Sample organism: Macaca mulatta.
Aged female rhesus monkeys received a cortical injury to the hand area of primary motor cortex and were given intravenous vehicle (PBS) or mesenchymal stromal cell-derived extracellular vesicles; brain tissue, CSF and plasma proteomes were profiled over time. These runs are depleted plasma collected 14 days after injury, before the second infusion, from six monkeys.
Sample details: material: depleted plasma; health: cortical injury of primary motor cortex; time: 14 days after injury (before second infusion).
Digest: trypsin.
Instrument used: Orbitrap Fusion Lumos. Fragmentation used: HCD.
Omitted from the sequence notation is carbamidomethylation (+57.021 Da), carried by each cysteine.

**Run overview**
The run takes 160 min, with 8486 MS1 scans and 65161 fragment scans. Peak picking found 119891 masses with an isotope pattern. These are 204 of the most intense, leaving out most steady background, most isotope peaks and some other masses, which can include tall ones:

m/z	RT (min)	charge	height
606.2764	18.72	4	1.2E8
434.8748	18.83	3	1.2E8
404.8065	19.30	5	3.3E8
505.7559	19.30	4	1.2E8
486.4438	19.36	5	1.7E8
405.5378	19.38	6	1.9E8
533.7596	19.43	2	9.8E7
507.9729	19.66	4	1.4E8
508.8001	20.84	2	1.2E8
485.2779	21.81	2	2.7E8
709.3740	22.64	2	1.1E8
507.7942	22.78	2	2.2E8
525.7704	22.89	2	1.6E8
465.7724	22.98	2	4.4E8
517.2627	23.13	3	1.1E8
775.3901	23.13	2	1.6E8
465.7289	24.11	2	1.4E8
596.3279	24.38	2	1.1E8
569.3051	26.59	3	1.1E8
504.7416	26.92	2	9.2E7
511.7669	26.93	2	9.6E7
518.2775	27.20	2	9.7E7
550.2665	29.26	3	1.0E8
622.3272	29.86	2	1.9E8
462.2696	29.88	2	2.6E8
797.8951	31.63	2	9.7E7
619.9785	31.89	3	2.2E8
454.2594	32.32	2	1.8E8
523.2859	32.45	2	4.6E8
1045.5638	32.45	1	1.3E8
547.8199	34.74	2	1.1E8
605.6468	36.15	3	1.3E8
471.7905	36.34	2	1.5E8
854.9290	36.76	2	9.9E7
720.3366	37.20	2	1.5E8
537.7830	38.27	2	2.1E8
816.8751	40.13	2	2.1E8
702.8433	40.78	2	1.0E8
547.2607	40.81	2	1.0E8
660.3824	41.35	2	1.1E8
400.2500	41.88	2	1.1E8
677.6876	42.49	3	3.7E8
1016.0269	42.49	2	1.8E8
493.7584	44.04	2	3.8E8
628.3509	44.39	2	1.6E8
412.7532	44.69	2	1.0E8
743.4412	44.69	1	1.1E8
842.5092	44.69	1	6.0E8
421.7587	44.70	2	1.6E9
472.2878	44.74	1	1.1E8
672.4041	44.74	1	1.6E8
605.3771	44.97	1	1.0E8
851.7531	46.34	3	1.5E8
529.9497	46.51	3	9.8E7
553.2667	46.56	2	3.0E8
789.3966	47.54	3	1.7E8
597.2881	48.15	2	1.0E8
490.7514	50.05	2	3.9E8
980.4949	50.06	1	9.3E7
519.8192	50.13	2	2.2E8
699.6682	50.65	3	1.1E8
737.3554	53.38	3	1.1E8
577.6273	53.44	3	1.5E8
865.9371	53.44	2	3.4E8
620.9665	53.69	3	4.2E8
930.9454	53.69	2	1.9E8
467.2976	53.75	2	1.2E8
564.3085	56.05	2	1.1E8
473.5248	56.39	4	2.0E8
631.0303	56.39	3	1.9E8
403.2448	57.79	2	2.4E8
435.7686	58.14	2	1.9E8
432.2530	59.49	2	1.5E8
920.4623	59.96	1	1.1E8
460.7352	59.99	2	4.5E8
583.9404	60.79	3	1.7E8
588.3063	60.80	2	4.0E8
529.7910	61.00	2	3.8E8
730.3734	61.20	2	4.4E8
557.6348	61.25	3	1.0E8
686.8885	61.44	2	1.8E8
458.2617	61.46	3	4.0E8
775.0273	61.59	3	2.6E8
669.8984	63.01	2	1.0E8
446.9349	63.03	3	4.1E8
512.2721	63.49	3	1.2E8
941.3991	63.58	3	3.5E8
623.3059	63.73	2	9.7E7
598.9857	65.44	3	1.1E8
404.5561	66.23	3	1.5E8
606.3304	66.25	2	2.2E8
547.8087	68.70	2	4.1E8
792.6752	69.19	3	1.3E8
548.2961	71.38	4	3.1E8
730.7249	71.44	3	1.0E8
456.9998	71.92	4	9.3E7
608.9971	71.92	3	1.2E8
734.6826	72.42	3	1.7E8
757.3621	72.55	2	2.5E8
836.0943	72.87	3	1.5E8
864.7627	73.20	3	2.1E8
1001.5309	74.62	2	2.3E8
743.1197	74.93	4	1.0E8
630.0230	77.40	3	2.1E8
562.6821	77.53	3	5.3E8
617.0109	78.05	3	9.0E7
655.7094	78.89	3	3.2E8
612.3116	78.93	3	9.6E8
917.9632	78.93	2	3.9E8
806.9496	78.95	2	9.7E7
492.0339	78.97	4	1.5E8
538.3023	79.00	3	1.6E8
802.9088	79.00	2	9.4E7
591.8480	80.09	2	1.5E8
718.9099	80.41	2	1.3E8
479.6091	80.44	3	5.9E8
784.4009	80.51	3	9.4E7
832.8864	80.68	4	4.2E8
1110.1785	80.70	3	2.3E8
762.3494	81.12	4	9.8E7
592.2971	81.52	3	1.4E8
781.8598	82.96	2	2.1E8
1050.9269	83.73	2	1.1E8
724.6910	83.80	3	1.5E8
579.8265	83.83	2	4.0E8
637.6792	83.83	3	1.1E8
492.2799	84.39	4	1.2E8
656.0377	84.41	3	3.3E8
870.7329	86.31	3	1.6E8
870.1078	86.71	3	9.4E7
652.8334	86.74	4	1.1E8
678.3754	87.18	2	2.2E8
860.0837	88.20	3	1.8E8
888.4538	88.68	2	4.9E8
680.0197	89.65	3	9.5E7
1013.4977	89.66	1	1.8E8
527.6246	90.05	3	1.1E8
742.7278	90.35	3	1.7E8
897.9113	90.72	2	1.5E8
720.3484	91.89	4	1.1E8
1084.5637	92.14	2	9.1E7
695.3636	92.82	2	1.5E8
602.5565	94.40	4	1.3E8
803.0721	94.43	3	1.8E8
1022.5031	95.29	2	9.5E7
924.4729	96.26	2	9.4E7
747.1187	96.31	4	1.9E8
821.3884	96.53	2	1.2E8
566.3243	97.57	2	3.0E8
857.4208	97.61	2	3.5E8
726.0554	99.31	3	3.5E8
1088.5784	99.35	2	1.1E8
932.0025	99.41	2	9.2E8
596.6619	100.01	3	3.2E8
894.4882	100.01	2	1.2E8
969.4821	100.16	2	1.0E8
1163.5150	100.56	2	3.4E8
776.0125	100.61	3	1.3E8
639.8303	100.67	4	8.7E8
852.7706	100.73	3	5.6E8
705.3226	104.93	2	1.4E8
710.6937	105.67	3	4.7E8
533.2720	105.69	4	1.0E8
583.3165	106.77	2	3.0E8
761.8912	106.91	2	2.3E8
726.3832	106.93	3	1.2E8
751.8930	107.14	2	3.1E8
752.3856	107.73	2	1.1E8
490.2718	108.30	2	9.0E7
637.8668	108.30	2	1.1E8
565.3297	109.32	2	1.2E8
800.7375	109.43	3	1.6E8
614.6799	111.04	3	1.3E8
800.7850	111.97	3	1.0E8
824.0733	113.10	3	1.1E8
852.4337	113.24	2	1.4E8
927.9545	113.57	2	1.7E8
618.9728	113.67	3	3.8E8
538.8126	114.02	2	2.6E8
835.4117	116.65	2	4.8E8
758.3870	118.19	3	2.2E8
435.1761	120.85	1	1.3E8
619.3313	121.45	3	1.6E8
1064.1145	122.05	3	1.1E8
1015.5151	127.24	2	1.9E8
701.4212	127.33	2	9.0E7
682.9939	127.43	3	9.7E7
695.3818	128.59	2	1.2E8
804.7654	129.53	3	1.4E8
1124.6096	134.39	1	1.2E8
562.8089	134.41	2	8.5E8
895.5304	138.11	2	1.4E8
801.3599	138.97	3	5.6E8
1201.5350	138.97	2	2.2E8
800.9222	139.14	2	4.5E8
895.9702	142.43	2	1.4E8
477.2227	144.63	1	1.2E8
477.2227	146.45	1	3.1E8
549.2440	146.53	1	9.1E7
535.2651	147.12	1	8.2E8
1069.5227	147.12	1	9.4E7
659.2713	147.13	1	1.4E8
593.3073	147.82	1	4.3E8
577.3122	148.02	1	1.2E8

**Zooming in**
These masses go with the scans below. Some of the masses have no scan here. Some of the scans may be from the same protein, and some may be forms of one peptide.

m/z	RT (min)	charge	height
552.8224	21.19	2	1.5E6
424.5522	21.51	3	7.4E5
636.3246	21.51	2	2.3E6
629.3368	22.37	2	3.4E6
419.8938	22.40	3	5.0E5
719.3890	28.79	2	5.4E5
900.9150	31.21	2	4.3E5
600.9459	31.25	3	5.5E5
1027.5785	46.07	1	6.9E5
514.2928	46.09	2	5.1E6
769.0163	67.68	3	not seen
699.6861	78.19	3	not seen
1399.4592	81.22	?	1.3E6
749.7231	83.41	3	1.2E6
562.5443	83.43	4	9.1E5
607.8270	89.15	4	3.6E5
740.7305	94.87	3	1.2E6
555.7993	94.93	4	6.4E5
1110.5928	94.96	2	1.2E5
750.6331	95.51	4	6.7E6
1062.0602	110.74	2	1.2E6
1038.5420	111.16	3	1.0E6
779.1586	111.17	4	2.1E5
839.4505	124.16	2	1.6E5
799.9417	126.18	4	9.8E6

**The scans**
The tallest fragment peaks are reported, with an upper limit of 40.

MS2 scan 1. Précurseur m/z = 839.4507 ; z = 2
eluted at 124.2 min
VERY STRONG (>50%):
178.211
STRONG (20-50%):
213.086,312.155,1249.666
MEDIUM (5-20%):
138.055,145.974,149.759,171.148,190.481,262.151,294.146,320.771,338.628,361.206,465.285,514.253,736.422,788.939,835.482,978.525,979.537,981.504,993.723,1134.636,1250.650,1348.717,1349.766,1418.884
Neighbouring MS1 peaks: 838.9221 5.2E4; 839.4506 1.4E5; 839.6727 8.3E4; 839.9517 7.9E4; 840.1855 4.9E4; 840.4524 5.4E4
Fragment assignments:
- 361.206: y3
- 736.422: y6
- 835.482: y7
- 1134.636: y10
- 1249.666: y11
- 1348.717: y12
- 213.086: b2-H2O
- 312.155: b3-H2O
Ranking: {"ETVVDGELVVLYDVK": "90%"}
From: Inter-alpha-trypsin inhibitor heavy chain 2 (EGK_19441, G7N1J8)

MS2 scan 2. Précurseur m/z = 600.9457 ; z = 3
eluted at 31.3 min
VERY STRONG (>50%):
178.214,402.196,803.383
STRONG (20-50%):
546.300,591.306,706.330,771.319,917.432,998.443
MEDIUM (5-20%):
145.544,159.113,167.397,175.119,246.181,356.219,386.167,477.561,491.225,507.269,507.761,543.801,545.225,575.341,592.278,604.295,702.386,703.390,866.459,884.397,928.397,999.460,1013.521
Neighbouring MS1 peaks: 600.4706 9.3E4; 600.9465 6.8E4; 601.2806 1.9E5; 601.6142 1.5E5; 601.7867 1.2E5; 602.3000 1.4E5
Fragment assignments:
- 175.119: y1
- 546.300: y5
- 706.330: y6
- 803.383: y7
- 402.196: y7++
- 917.432: y8
- 545.225: b4
- 771.319: b6
- 386.167: b6++
- 884.397: b7
- 998.443: b8
Ranking: {"NCRNPELNPCSVNAR": "99%"}
From: Thrombospondin-4 (THBS4, A0A1D5Q9V7)

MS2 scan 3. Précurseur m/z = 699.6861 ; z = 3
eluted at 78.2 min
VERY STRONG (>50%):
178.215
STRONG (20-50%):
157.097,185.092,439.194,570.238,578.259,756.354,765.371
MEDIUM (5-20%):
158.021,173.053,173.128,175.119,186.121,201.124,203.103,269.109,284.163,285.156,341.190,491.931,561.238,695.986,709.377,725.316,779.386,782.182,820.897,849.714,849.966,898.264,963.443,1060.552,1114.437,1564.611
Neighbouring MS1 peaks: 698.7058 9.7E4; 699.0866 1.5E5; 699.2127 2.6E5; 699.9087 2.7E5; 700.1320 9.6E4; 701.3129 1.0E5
Fragment assignments: no assignments
Ranking: unidentified

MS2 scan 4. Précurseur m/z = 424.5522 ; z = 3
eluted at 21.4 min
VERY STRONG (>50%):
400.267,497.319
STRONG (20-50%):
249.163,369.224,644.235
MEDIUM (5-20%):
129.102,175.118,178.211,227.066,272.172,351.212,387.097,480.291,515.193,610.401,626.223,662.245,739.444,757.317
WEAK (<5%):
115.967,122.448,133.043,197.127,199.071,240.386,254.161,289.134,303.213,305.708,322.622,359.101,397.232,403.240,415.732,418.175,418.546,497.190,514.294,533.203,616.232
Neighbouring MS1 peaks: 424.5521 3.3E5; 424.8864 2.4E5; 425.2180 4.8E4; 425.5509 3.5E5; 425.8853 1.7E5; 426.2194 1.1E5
Fragment assignments:
- 533.203: y4
- 662.245: y5
- 497.319: b4
- 249.163: b4++
- 610.401: b5
- 305.708: b5++
- 739.444: b6
- 515.193: y4-H2O
- 644.235: y5-H2O
- 757.317: y6-H2O
- 480.291: b4-NH3
- 418.546: precursor-H2O+++
- 133.043: immonium C(cam)
Ranking: {"LRNLIEPEQC": "55%"}
From: Ubiquitin carboxyl-terminal hydrolase 19 (EGK_11647, G7MIN3), if the peptide is right

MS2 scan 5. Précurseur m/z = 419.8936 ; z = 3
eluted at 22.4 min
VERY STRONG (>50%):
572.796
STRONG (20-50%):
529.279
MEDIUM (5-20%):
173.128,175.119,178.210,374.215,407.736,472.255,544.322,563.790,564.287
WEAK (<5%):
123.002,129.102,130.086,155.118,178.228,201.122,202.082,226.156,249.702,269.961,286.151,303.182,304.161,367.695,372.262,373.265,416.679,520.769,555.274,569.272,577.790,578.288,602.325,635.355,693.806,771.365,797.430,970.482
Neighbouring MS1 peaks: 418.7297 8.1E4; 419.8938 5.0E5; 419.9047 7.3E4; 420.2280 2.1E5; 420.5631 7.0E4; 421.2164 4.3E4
Fragment assignments:
- 175.119: y1
- 303.182: y2
- 374.215: y3
- 544.322: y5
- 407.736: y7++
- 472.255: y8++
- 529.279: y9++
- 572.796: y10++
- 201.122: b2
- 771.365: b7
- 286.151: y2-NH3
- 797.430: y7-NH3
- 520.769: y9-NH3++
- 563.790: y10-H2O++
- 564.287: y10-NH3++
- 173.128: a2
- 202.082: internal-SN
Ranking: {"LSNENRGIAQR": "99%"}
From: Inter-alpha-trypsin inhibitor heavy chain 2 (EGK_19441, G7N1J8)

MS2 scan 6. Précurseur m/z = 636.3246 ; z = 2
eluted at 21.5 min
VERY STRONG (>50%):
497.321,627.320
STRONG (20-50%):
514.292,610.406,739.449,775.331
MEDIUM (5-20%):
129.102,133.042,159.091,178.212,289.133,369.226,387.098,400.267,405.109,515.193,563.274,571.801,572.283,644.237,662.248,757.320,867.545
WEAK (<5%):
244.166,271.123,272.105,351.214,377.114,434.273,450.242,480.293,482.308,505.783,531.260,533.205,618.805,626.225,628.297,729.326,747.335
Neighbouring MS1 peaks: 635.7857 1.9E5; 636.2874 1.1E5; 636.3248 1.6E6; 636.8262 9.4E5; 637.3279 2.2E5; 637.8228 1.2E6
Fragment assignments:
- 533.205: y4
- 662.248: y5
- 775.331: y6
- 497.321: b4
- 610.406: b5
- 739.449: b6
- 515.193: y4-H2O
- 644.237: y5-H2O
- 757.320: y6-H2O
- 480.293: b4-NH3
- 627.320: precursor-H2O++
- 133.042: immonium C(cam)
Ranking: {"LRNLIEPEQC": "50%"}
From: Ubiquitin carboxyl-terminal hydrolase 19 (EGK_11647, G7MIN3), if the peptide is right

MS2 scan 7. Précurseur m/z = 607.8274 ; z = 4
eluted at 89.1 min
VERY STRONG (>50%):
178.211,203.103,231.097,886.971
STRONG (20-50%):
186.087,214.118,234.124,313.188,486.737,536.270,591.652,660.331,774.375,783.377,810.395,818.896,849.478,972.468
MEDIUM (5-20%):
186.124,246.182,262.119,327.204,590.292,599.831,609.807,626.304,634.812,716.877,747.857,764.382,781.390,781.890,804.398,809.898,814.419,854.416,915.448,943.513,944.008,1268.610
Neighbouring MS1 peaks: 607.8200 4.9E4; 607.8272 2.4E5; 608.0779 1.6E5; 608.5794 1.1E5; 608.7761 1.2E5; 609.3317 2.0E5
Fragment assignments:
- 246.182: y2
- 886.971: y15++
- 591.652: y15+++
- 943.513: y16++
- 231.097: b2
- 203.103: a2
- 313.188: internal-VNV
- 327.204: internal-NVL
- 944.008: y16++ M+1
Ranking: {"TEVNVLPGAKVQFELHYQEVK": "60%"}
From: Inter-alpha-trypsin inhibitor heavy chain 2 (EGK_19441, G7N1J8), if the peptide is right

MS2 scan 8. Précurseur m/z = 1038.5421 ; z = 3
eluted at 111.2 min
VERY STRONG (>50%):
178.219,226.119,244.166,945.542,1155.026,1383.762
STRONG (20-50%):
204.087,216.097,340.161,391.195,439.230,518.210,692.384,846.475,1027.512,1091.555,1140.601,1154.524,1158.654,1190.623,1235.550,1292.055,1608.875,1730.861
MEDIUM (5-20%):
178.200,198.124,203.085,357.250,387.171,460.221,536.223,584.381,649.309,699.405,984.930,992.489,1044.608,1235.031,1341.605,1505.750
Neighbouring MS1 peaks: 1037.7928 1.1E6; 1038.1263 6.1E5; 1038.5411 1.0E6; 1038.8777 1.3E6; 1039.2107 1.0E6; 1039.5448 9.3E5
Fragment assignments:
- 244.166: y2
- 357.250: y3
- 584.381: y5
- 699.405: y6
- 846.475: y7
- 945.542: y8
- 1044.608: y9
- 1158.654: y10
- 1383.762: y12
- 692.384: y12++
- 1608.875: y14
- 203.085: b2
- 536.223: b5
- 649.309: b6
- 992.489: b9
- 1091.555: b10
- 1190.623: b11
- 1505.750: b14
- 1730.861: b16
- 387.171: b4-H2O
- 518.210: b5-H2O
- 198.124: internal-PQ-CO
- 216.097: internal-QS
- 226.119: internal-PQ
- 340.161: internal-PQN
- 439.230: internal-PQNV
- 460.221: internal-MIQS
Ranking: {"MATTMIQSKVVNNSPQPQNVVFDVQIPK": "99%"}
From: Inter-alpha-trypsin inhibitor heavy chain 2 (EGK_19441, G7N1J8)

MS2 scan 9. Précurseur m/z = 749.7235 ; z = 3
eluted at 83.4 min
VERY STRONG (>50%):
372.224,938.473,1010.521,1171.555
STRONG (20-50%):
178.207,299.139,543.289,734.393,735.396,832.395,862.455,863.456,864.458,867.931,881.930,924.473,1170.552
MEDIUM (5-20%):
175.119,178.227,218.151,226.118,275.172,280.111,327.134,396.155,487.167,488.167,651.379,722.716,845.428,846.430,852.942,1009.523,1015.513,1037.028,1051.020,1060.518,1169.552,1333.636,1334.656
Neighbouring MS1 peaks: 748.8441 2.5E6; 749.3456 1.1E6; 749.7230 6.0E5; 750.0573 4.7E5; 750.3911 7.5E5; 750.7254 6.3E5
Fragment assignments:
- 218.151: y2
- 275.172: y3
- 372.224: y4
- 852.942: y15++
- 543.289: b5
- 832.395: b14++
- 881.930: b15++
- 938.473: b16++
- 1015.513: b18++
- 1051.020: b19++
- 226.118: internal-PGA
Ranking: {"SRALDMENFRTEVNVLPGAK": "90%"}
From: Inter-alpha-trypsin inhibitor heavy chain 2 (EGK_19441, G7N1J8)

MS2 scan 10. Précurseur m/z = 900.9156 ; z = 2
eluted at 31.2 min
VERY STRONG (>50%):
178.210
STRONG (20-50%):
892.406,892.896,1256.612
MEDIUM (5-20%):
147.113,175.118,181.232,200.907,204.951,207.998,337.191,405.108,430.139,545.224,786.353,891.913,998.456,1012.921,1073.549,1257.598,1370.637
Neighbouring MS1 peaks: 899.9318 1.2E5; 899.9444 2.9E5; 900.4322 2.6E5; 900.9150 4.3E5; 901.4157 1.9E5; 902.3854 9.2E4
Same neutral mass as scan 2, in a different charge state and at about the same time. The peaks in common include scan 2's b4, b8 and y1.
Fragment assignments:
- 175.118: y1
- 1256.612: y11
- 1370.637: y12
- 545.224: b4
- 998.456: b8
- 786.353: y7-NH3
- 891.913: precursor-H2O++
- 892.406: precursor-NH3++
Ranking: {"NCRNPELNPCSVNAR": "90%"}
From: Thrombospondin-4 (THBS4, A0A1D5Q9V7)

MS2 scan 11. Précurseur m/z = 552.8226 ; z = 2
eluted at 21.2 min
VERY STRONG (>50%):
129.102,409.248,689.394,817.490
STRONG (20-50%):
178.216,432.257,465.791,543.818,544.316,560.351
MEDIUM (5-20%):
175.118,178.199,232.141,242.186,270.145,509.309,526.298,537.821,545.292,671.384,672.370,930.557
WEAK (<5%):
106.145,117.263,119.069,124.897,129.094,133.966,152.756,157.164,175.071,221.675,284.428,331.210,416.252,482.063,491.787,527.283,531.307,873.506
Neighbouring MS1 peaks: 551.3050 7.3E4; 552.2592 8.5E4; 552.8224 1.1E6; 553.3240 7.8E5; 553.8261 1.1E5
Fragment assignments:
- 175.118: y1
- 232.141: y2
- 331.210: y3
- 432.257: y4
- 560.351: y5
- 689.394: y6
- 817.490: y7
- 409.248: y7++
- 465.791: y8++
- 509.309: y9++
- 175.071: b2
- 416.252: b4
- 545.292: b5
- 873.506: b8
- 671.384: y6-H2O
- 672.370: y6-NH3
- 270.145: b3-H2O
- 527.283: b5-H2O
- 543.818: precursor-H2O++
- 544.316: precursor-NH3++
- 242.186: internal-IK
Ranking: {"SSIKEKTVGR": "99%"}
From: Inter-alpha-trypsin inhibitor heavy chain 2 (EGK_19441, G7N1J8)

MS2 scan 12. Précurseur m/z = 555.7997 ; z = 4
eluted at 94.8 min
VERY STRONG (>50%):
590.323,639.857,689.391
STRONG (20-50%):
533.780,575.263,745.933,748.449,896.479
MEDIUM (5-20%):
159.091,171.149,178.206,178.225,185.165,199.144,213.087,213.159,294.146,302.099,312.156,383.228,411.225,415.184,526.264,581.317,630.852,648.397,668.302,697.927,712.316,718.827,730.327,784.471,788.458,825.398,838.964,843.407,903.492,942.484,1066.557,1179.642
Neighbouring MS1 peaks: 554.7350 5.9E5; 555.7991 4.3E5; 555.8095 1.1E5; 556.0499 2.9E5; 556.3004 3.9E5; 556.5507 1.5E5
Fragment assignments:
- 689.391: y5
- 788.458: y6
- 903.492: y7
- 1066.557: y8
- 533.780: y8++
- 1179.642: y9
- 590.323: y9++
- 639.857: y10++
- 745.933: y12++
- 838.964: y14++
- 896.479: y15++
- 730.327: b7
- 843.407: b8
- 942.484: b9
- 581.317: y9-H2O++
- 630.852: y10-H2O++
- 213.087: b2-H2O
- 312.156: b3-H2O
- 411.225: b4-H2O
- 712.316: b7-H2O
- 825.398: b8-H2O
- 171.149: internal-VV-CO
- 185.165: internal-LV-CO
- 199.144: internal-VV
- 213.159: internal-LV
- 302.099: internal-DGE
- 415.184: internal-DGEL
Ranking: {"ETVVDGELVVLYDVKREEK": "99%"}
From: Inter-alpha-trypsin inhibitor heavy chain 2 (EGK_19441, G7N1J8)

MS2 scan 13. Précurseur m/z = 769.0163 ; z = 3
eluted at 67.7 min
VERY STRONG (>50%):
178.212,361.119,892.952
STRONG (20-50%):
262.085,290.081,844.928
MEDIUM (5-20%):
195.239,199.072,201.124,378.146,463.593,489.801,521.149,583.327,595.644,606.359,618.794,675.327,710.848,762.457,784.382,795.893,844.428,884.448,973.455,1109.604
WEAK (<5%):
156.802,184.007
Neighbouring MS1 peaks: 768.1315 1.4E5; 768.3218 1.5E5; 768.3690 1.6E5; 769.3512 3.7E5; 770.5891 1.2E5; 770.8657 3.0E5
Fragment assignments:
- 606.359: y6
- 762.457: y8
- 795.893: y16++
- 844.428: y17++
- 892.952: y18++
- 290.081: b2
- 361.119: b3
- 521.149: b4
- 201.124: y2-NH3
- 884.448: y18-NH3++
- 262.085: a2
- 844.928: y17++ M+1
Ranking: {"CEACPPGYSGPTHEGVGLAFAK": "90%"}
From: a variant or close relative of Thrombospondin-4 (THBS4, A0A1D5Q9V7)

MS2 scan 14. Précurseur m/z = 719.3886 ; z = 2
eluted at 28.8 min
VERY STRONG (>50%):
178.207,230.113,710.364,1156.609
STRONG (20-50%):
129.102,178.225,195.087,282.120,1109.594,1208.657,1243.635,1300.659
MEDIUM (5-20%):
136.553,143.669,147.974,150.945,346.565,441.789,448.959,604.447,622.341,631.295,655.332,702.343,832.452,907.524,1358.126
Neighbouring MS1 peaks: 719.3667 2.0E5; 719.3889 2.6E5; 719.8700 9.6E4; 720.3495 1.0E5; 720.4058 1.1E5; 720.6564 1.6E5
Fragment assignments:
- 907.524: y7
- 1109.594: y9
- 1208.657: y10
- 230.113: b2
- 129.102: y1-H2O
Ranking: {"TQVSDAKRYIEK": "90%"}
From: Inter-alpha-trypsin inhibitor heavy chain 2 (EGK_19441, G7N1J8)

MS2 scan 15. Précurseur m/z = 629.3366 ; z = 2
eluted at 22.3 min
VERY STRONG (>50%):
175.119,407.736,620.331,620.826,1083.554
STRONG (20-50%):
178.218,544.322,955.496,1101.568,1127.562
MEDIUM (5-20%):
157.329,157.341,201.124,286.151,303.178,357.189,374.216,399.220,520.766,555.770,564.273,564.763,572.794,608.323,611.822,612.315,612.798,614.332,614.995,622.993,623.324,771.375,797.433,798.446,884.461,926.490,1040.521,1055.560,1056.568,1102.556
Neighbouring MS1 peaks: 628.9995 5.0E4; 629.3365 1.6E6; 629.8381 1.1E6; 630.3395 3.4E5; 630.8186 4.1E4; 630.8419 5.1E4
Same neutral mass as scan 5, in a different charge state and at about the same time. Recurring here: that scan's b2, b7, y1, y2, y3, y5, y7++ and y10++.
Fragment assignments:
- 175.119: y1
- 303.178: y2
- 374.216: y3
- 544.322: y5
- 407.736: y7++
- 572.794: y10++
- 201.124: b2
- 771.375: b7
- 884.461: b8
- 955.496: b9
- 1083.554: b10
- 286.151: y2-NH3
- 357.189: y3-NH3
- 797.433: y7-NH3
- 399.220: y7-NH3++
- 1040.521: y9-NH3
- 520.766: y9-NH3++
- 1127.562: y10-NH3
- 1055.560: a10
- 620.331: precursor-H2O++
- 620.826: precursor-NH3++
- 1056.568: a10 M+1
Ranking: {"LSNENRGIAQR": "99%"}
From: Inter-alpha-trypsin inhibitor heavy chain 2 (EGK_19441, G7N1J8)

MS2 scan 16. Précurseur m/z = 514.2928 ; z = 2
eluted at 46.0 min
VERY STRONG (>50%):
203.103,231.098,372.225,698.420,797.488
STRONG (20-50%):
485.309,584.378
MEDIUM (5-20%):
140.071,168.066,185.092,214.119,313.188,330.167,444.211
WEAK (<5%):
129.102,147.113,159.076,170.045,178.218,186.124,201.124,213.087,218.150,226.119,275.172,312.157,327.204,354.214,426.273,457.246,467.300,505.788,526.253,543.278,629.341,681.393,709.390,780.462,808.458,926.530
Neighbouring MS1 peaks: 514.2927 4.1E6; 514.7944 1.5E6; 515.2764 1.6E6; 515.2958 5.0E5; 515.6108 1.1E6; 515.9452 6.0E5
Compared with scan 9, the neutral mass is about 1219.58 Da lighter. The peaks in common include scan 9's y2, y3 and y4.
Fragment assignments:
- 147.113: y1
- 218.150: y2
- 275.172: y3
- 372.225: y4
- 485.309: y5
- 584.378: y6
- 698.420: y7
- 797.488: y8
- 926.530: y9
- 231.098: b2
- 330.167: b3
- 444.211: b4
- 543.278: b5
- 129.102: y1-H2O
- 201.124: y2-NH3
- 354.214: y4-H2O
- 681.393: y7-NH3
- 780.462: y8-NH3
- 213.087: b2-H2O
- 312.157: b3-H2O
- 526.253: b5-NH3
- 203.103: a2
- 186.124: internal-VN-CO
- 214.119: internal-VN
- 226.119: internal-PGA
- 313.188: internal-VNV
- 327.204: internal-NVL
- 426.273: internal-VNVL
Ranking: {"TEVNVLPGAK": "99%"}
From: Inter-alpha-trypsin inhibitor heavy chain 2 (EGK_19441, G7N1J8)

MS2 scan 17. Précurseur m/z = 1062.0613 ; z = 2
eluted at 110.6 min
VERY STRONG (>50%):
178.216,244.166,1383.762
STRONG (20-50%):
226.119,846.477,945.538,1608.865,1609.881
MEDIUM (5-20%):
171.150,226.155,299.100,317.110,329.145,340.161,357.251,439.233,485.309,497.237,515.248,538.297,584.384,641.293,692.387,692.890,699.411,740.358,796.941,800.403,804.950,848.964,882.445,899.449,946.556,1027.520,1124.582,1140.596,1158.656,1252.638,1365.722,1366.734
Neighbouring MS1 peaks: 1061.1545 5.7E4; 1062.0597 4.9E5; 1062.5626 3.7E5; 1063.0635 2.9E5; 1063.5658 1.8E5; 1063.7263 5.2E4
Against scan 8, the neutral mass is about 990.50 Da lighter. The peaks in common include scan 8's y5, y6, y7, y8, y10, y12, y12++ and y14. Moved by the same mass: scan 8's b14 to 515.248 (b5 here), b16 to 740.358 (b7 here).
Fragment assignments:
- 244.166: y2
- 357.251: y3
- 485.309: y4
- 584.384: y5
- 699.411: y6
- 846.477: y7
- 945.538: y8
- 1158.656: y10
- 1383.762: y12
- 692.387: y12++
- 1608.865: y14
- 804.950: y14++
- 515.248: b5
- 740.358: b7
- 226.155: y2-H2O
- 1366.734: y12-NH3
- 497.237: b5-H2O
- 171.150: a2
- 226.119: internal-PQ
- 299.100: internal-N[+0.9840]NS-H2O
- 317.110: internal-N[+0.9840]NS
- 329.145: internal-VN[+0.9840]N
- 340.161: internal-PQN
- 439.233: internal-PQNV
- 538.297: internal-PQNVV
- 692.890: y12++ M+1
- 1609.881: y14 M+1
Ranking: {"VVN[+0.9840]NSPQPQNVVFDVQIPK": "50%", "VVNN[+0.9840]SPQPQNVVFDVQIPK": "45%"}
The site of the modification is ambiguous.
From: Inter-alpha-trypsin inhibitor heavy chain 2 (EGK_19441, G7N1J8)

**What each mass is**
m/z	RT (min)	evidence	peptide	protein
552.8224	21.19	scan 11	SSIKEKTVGR	Inter-alpha-trypsin inhibitor heavy chain 2 (G7N1J8)
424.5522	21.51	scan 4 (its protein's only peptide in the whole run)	LRNLIEPEQC (uncertain)	Ubiquitin carboxyl-terminal hydrolase 19 (G7MIN3), if the peptide is right (rests on one peptide)
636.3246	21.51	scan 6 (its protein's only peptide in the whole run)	LRNLIEPEQC (uncertain)	Ubiquitin carboxyl-terminal hydrolase 19 (G7MIN3), if the peptide is right (rests on one peptide)
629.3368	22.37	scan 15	LSNENRGIAQR	Inter-alpha-trypsin inhibitor heavy chain 2 (G7N1J8)
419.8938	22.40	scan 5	LSNENRGIAQR	Inter-alpha-trypsin inhibitor heavy chain 2 (G7N1J8)
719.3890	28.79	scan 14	TQVSDAKRYIEK	Inter-alpha-trypsin inhibitor heavy chain 2 (G7N1J8)
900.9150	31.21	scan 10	NCRNPELNPCSVNAR	THBS4
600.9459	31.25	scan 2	NCRNPELNPCSVNAR	THBS4
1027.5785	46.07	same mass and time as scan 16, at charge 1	TEVNVLPGAK	Inter-alpha-trypsin inhibitor heavy chain 2 (G7N1J8)
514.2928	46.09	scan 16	TEVNVLPGAK	Inter-alpha-trypsin inhibitor heavy chain 2 (G7N1J8)
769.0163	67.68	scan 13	CEACPPGYSGPTHEGVGLAFAK	a variant or close relative of THBS4
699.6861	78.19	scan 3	unlabelled	-
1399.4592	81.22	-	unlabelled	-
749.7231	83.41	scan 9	SRALDMENFRTEVNVLPGAK	Inter-alpha-trypsin inhibitor heavy chain 2 (G7N1J8)
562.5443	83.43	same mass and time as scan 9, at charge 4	SRALDMENFRTEVNVLPGAK	Inter-alpha-trypsin inhibitor heavy chain 2 (G7N1J8)
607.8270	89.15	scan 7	TEVNVLPGAKVQFELHYQEVK (uncertain)	Inter-alpha-trypsin inhibitor heavy chain 2 (G7N1J8), if the peptide is right
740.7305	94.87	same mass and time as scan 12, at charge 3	ETVVDGELVVLYDVKREEK	Inter-alpha-trypsin inhibitor heavy chain 2 (G7N1J8)
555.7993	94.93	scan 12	ETVVDGELVVLYDVKREEK	Inter-alpha-trypsin inhibitor heavy chain 2 (G7N1J8)
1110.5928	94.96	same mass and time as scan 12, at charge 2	ETVVDGELVVLYDVKREEK	Inter-alpha-trypsin inhibitor heavy chain 2 (G7N1J8)
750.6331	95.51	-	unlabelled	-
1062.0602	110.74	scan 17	VVN[+0.9840]NSPQPQNVVFDVQIPK (site uncertain)	Inter-alpha-trypsin inhibitor heavy chain 2 (G7N1J8)
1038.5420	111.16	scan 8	MATTMIQSKVVNNSPQPQNVVFDVQIPK	Inter-alpha-trypsin inhibitor heavy chain 2 (G7N1J8)
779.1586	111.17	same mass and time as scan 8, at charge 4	MATTMIQSKVVNNSPQPQNVVFDVQIPK	Inter-alpha-trypsin inhibitor heavy chain 2 (G7N1J8)
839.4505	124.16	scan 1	ETVVDGELVVLYDVK	Inter-alpha-trypsin inhibitor heavy chain 2 (G7N1J8)
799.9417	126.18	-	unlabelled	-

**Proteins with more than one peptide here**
- Scans 1, 5, 8, 9, 11, 12, 14, 15, 16 and 17: 9 peptides of Inter-alpha-trypsin inhibitor heavy chain 2 (EGK_19441, G7N1J8). These scans cover residues 85-112, 130-139, 157-176, 266-284, 368-379 and 467-477 of its 947 residues. Scan 7 may belong here too.
- Scans 2, 10 and 13: 2 peptides of Thrombospondin-4 (THBS4, A0A1D5Q9V7) or of its close relatives.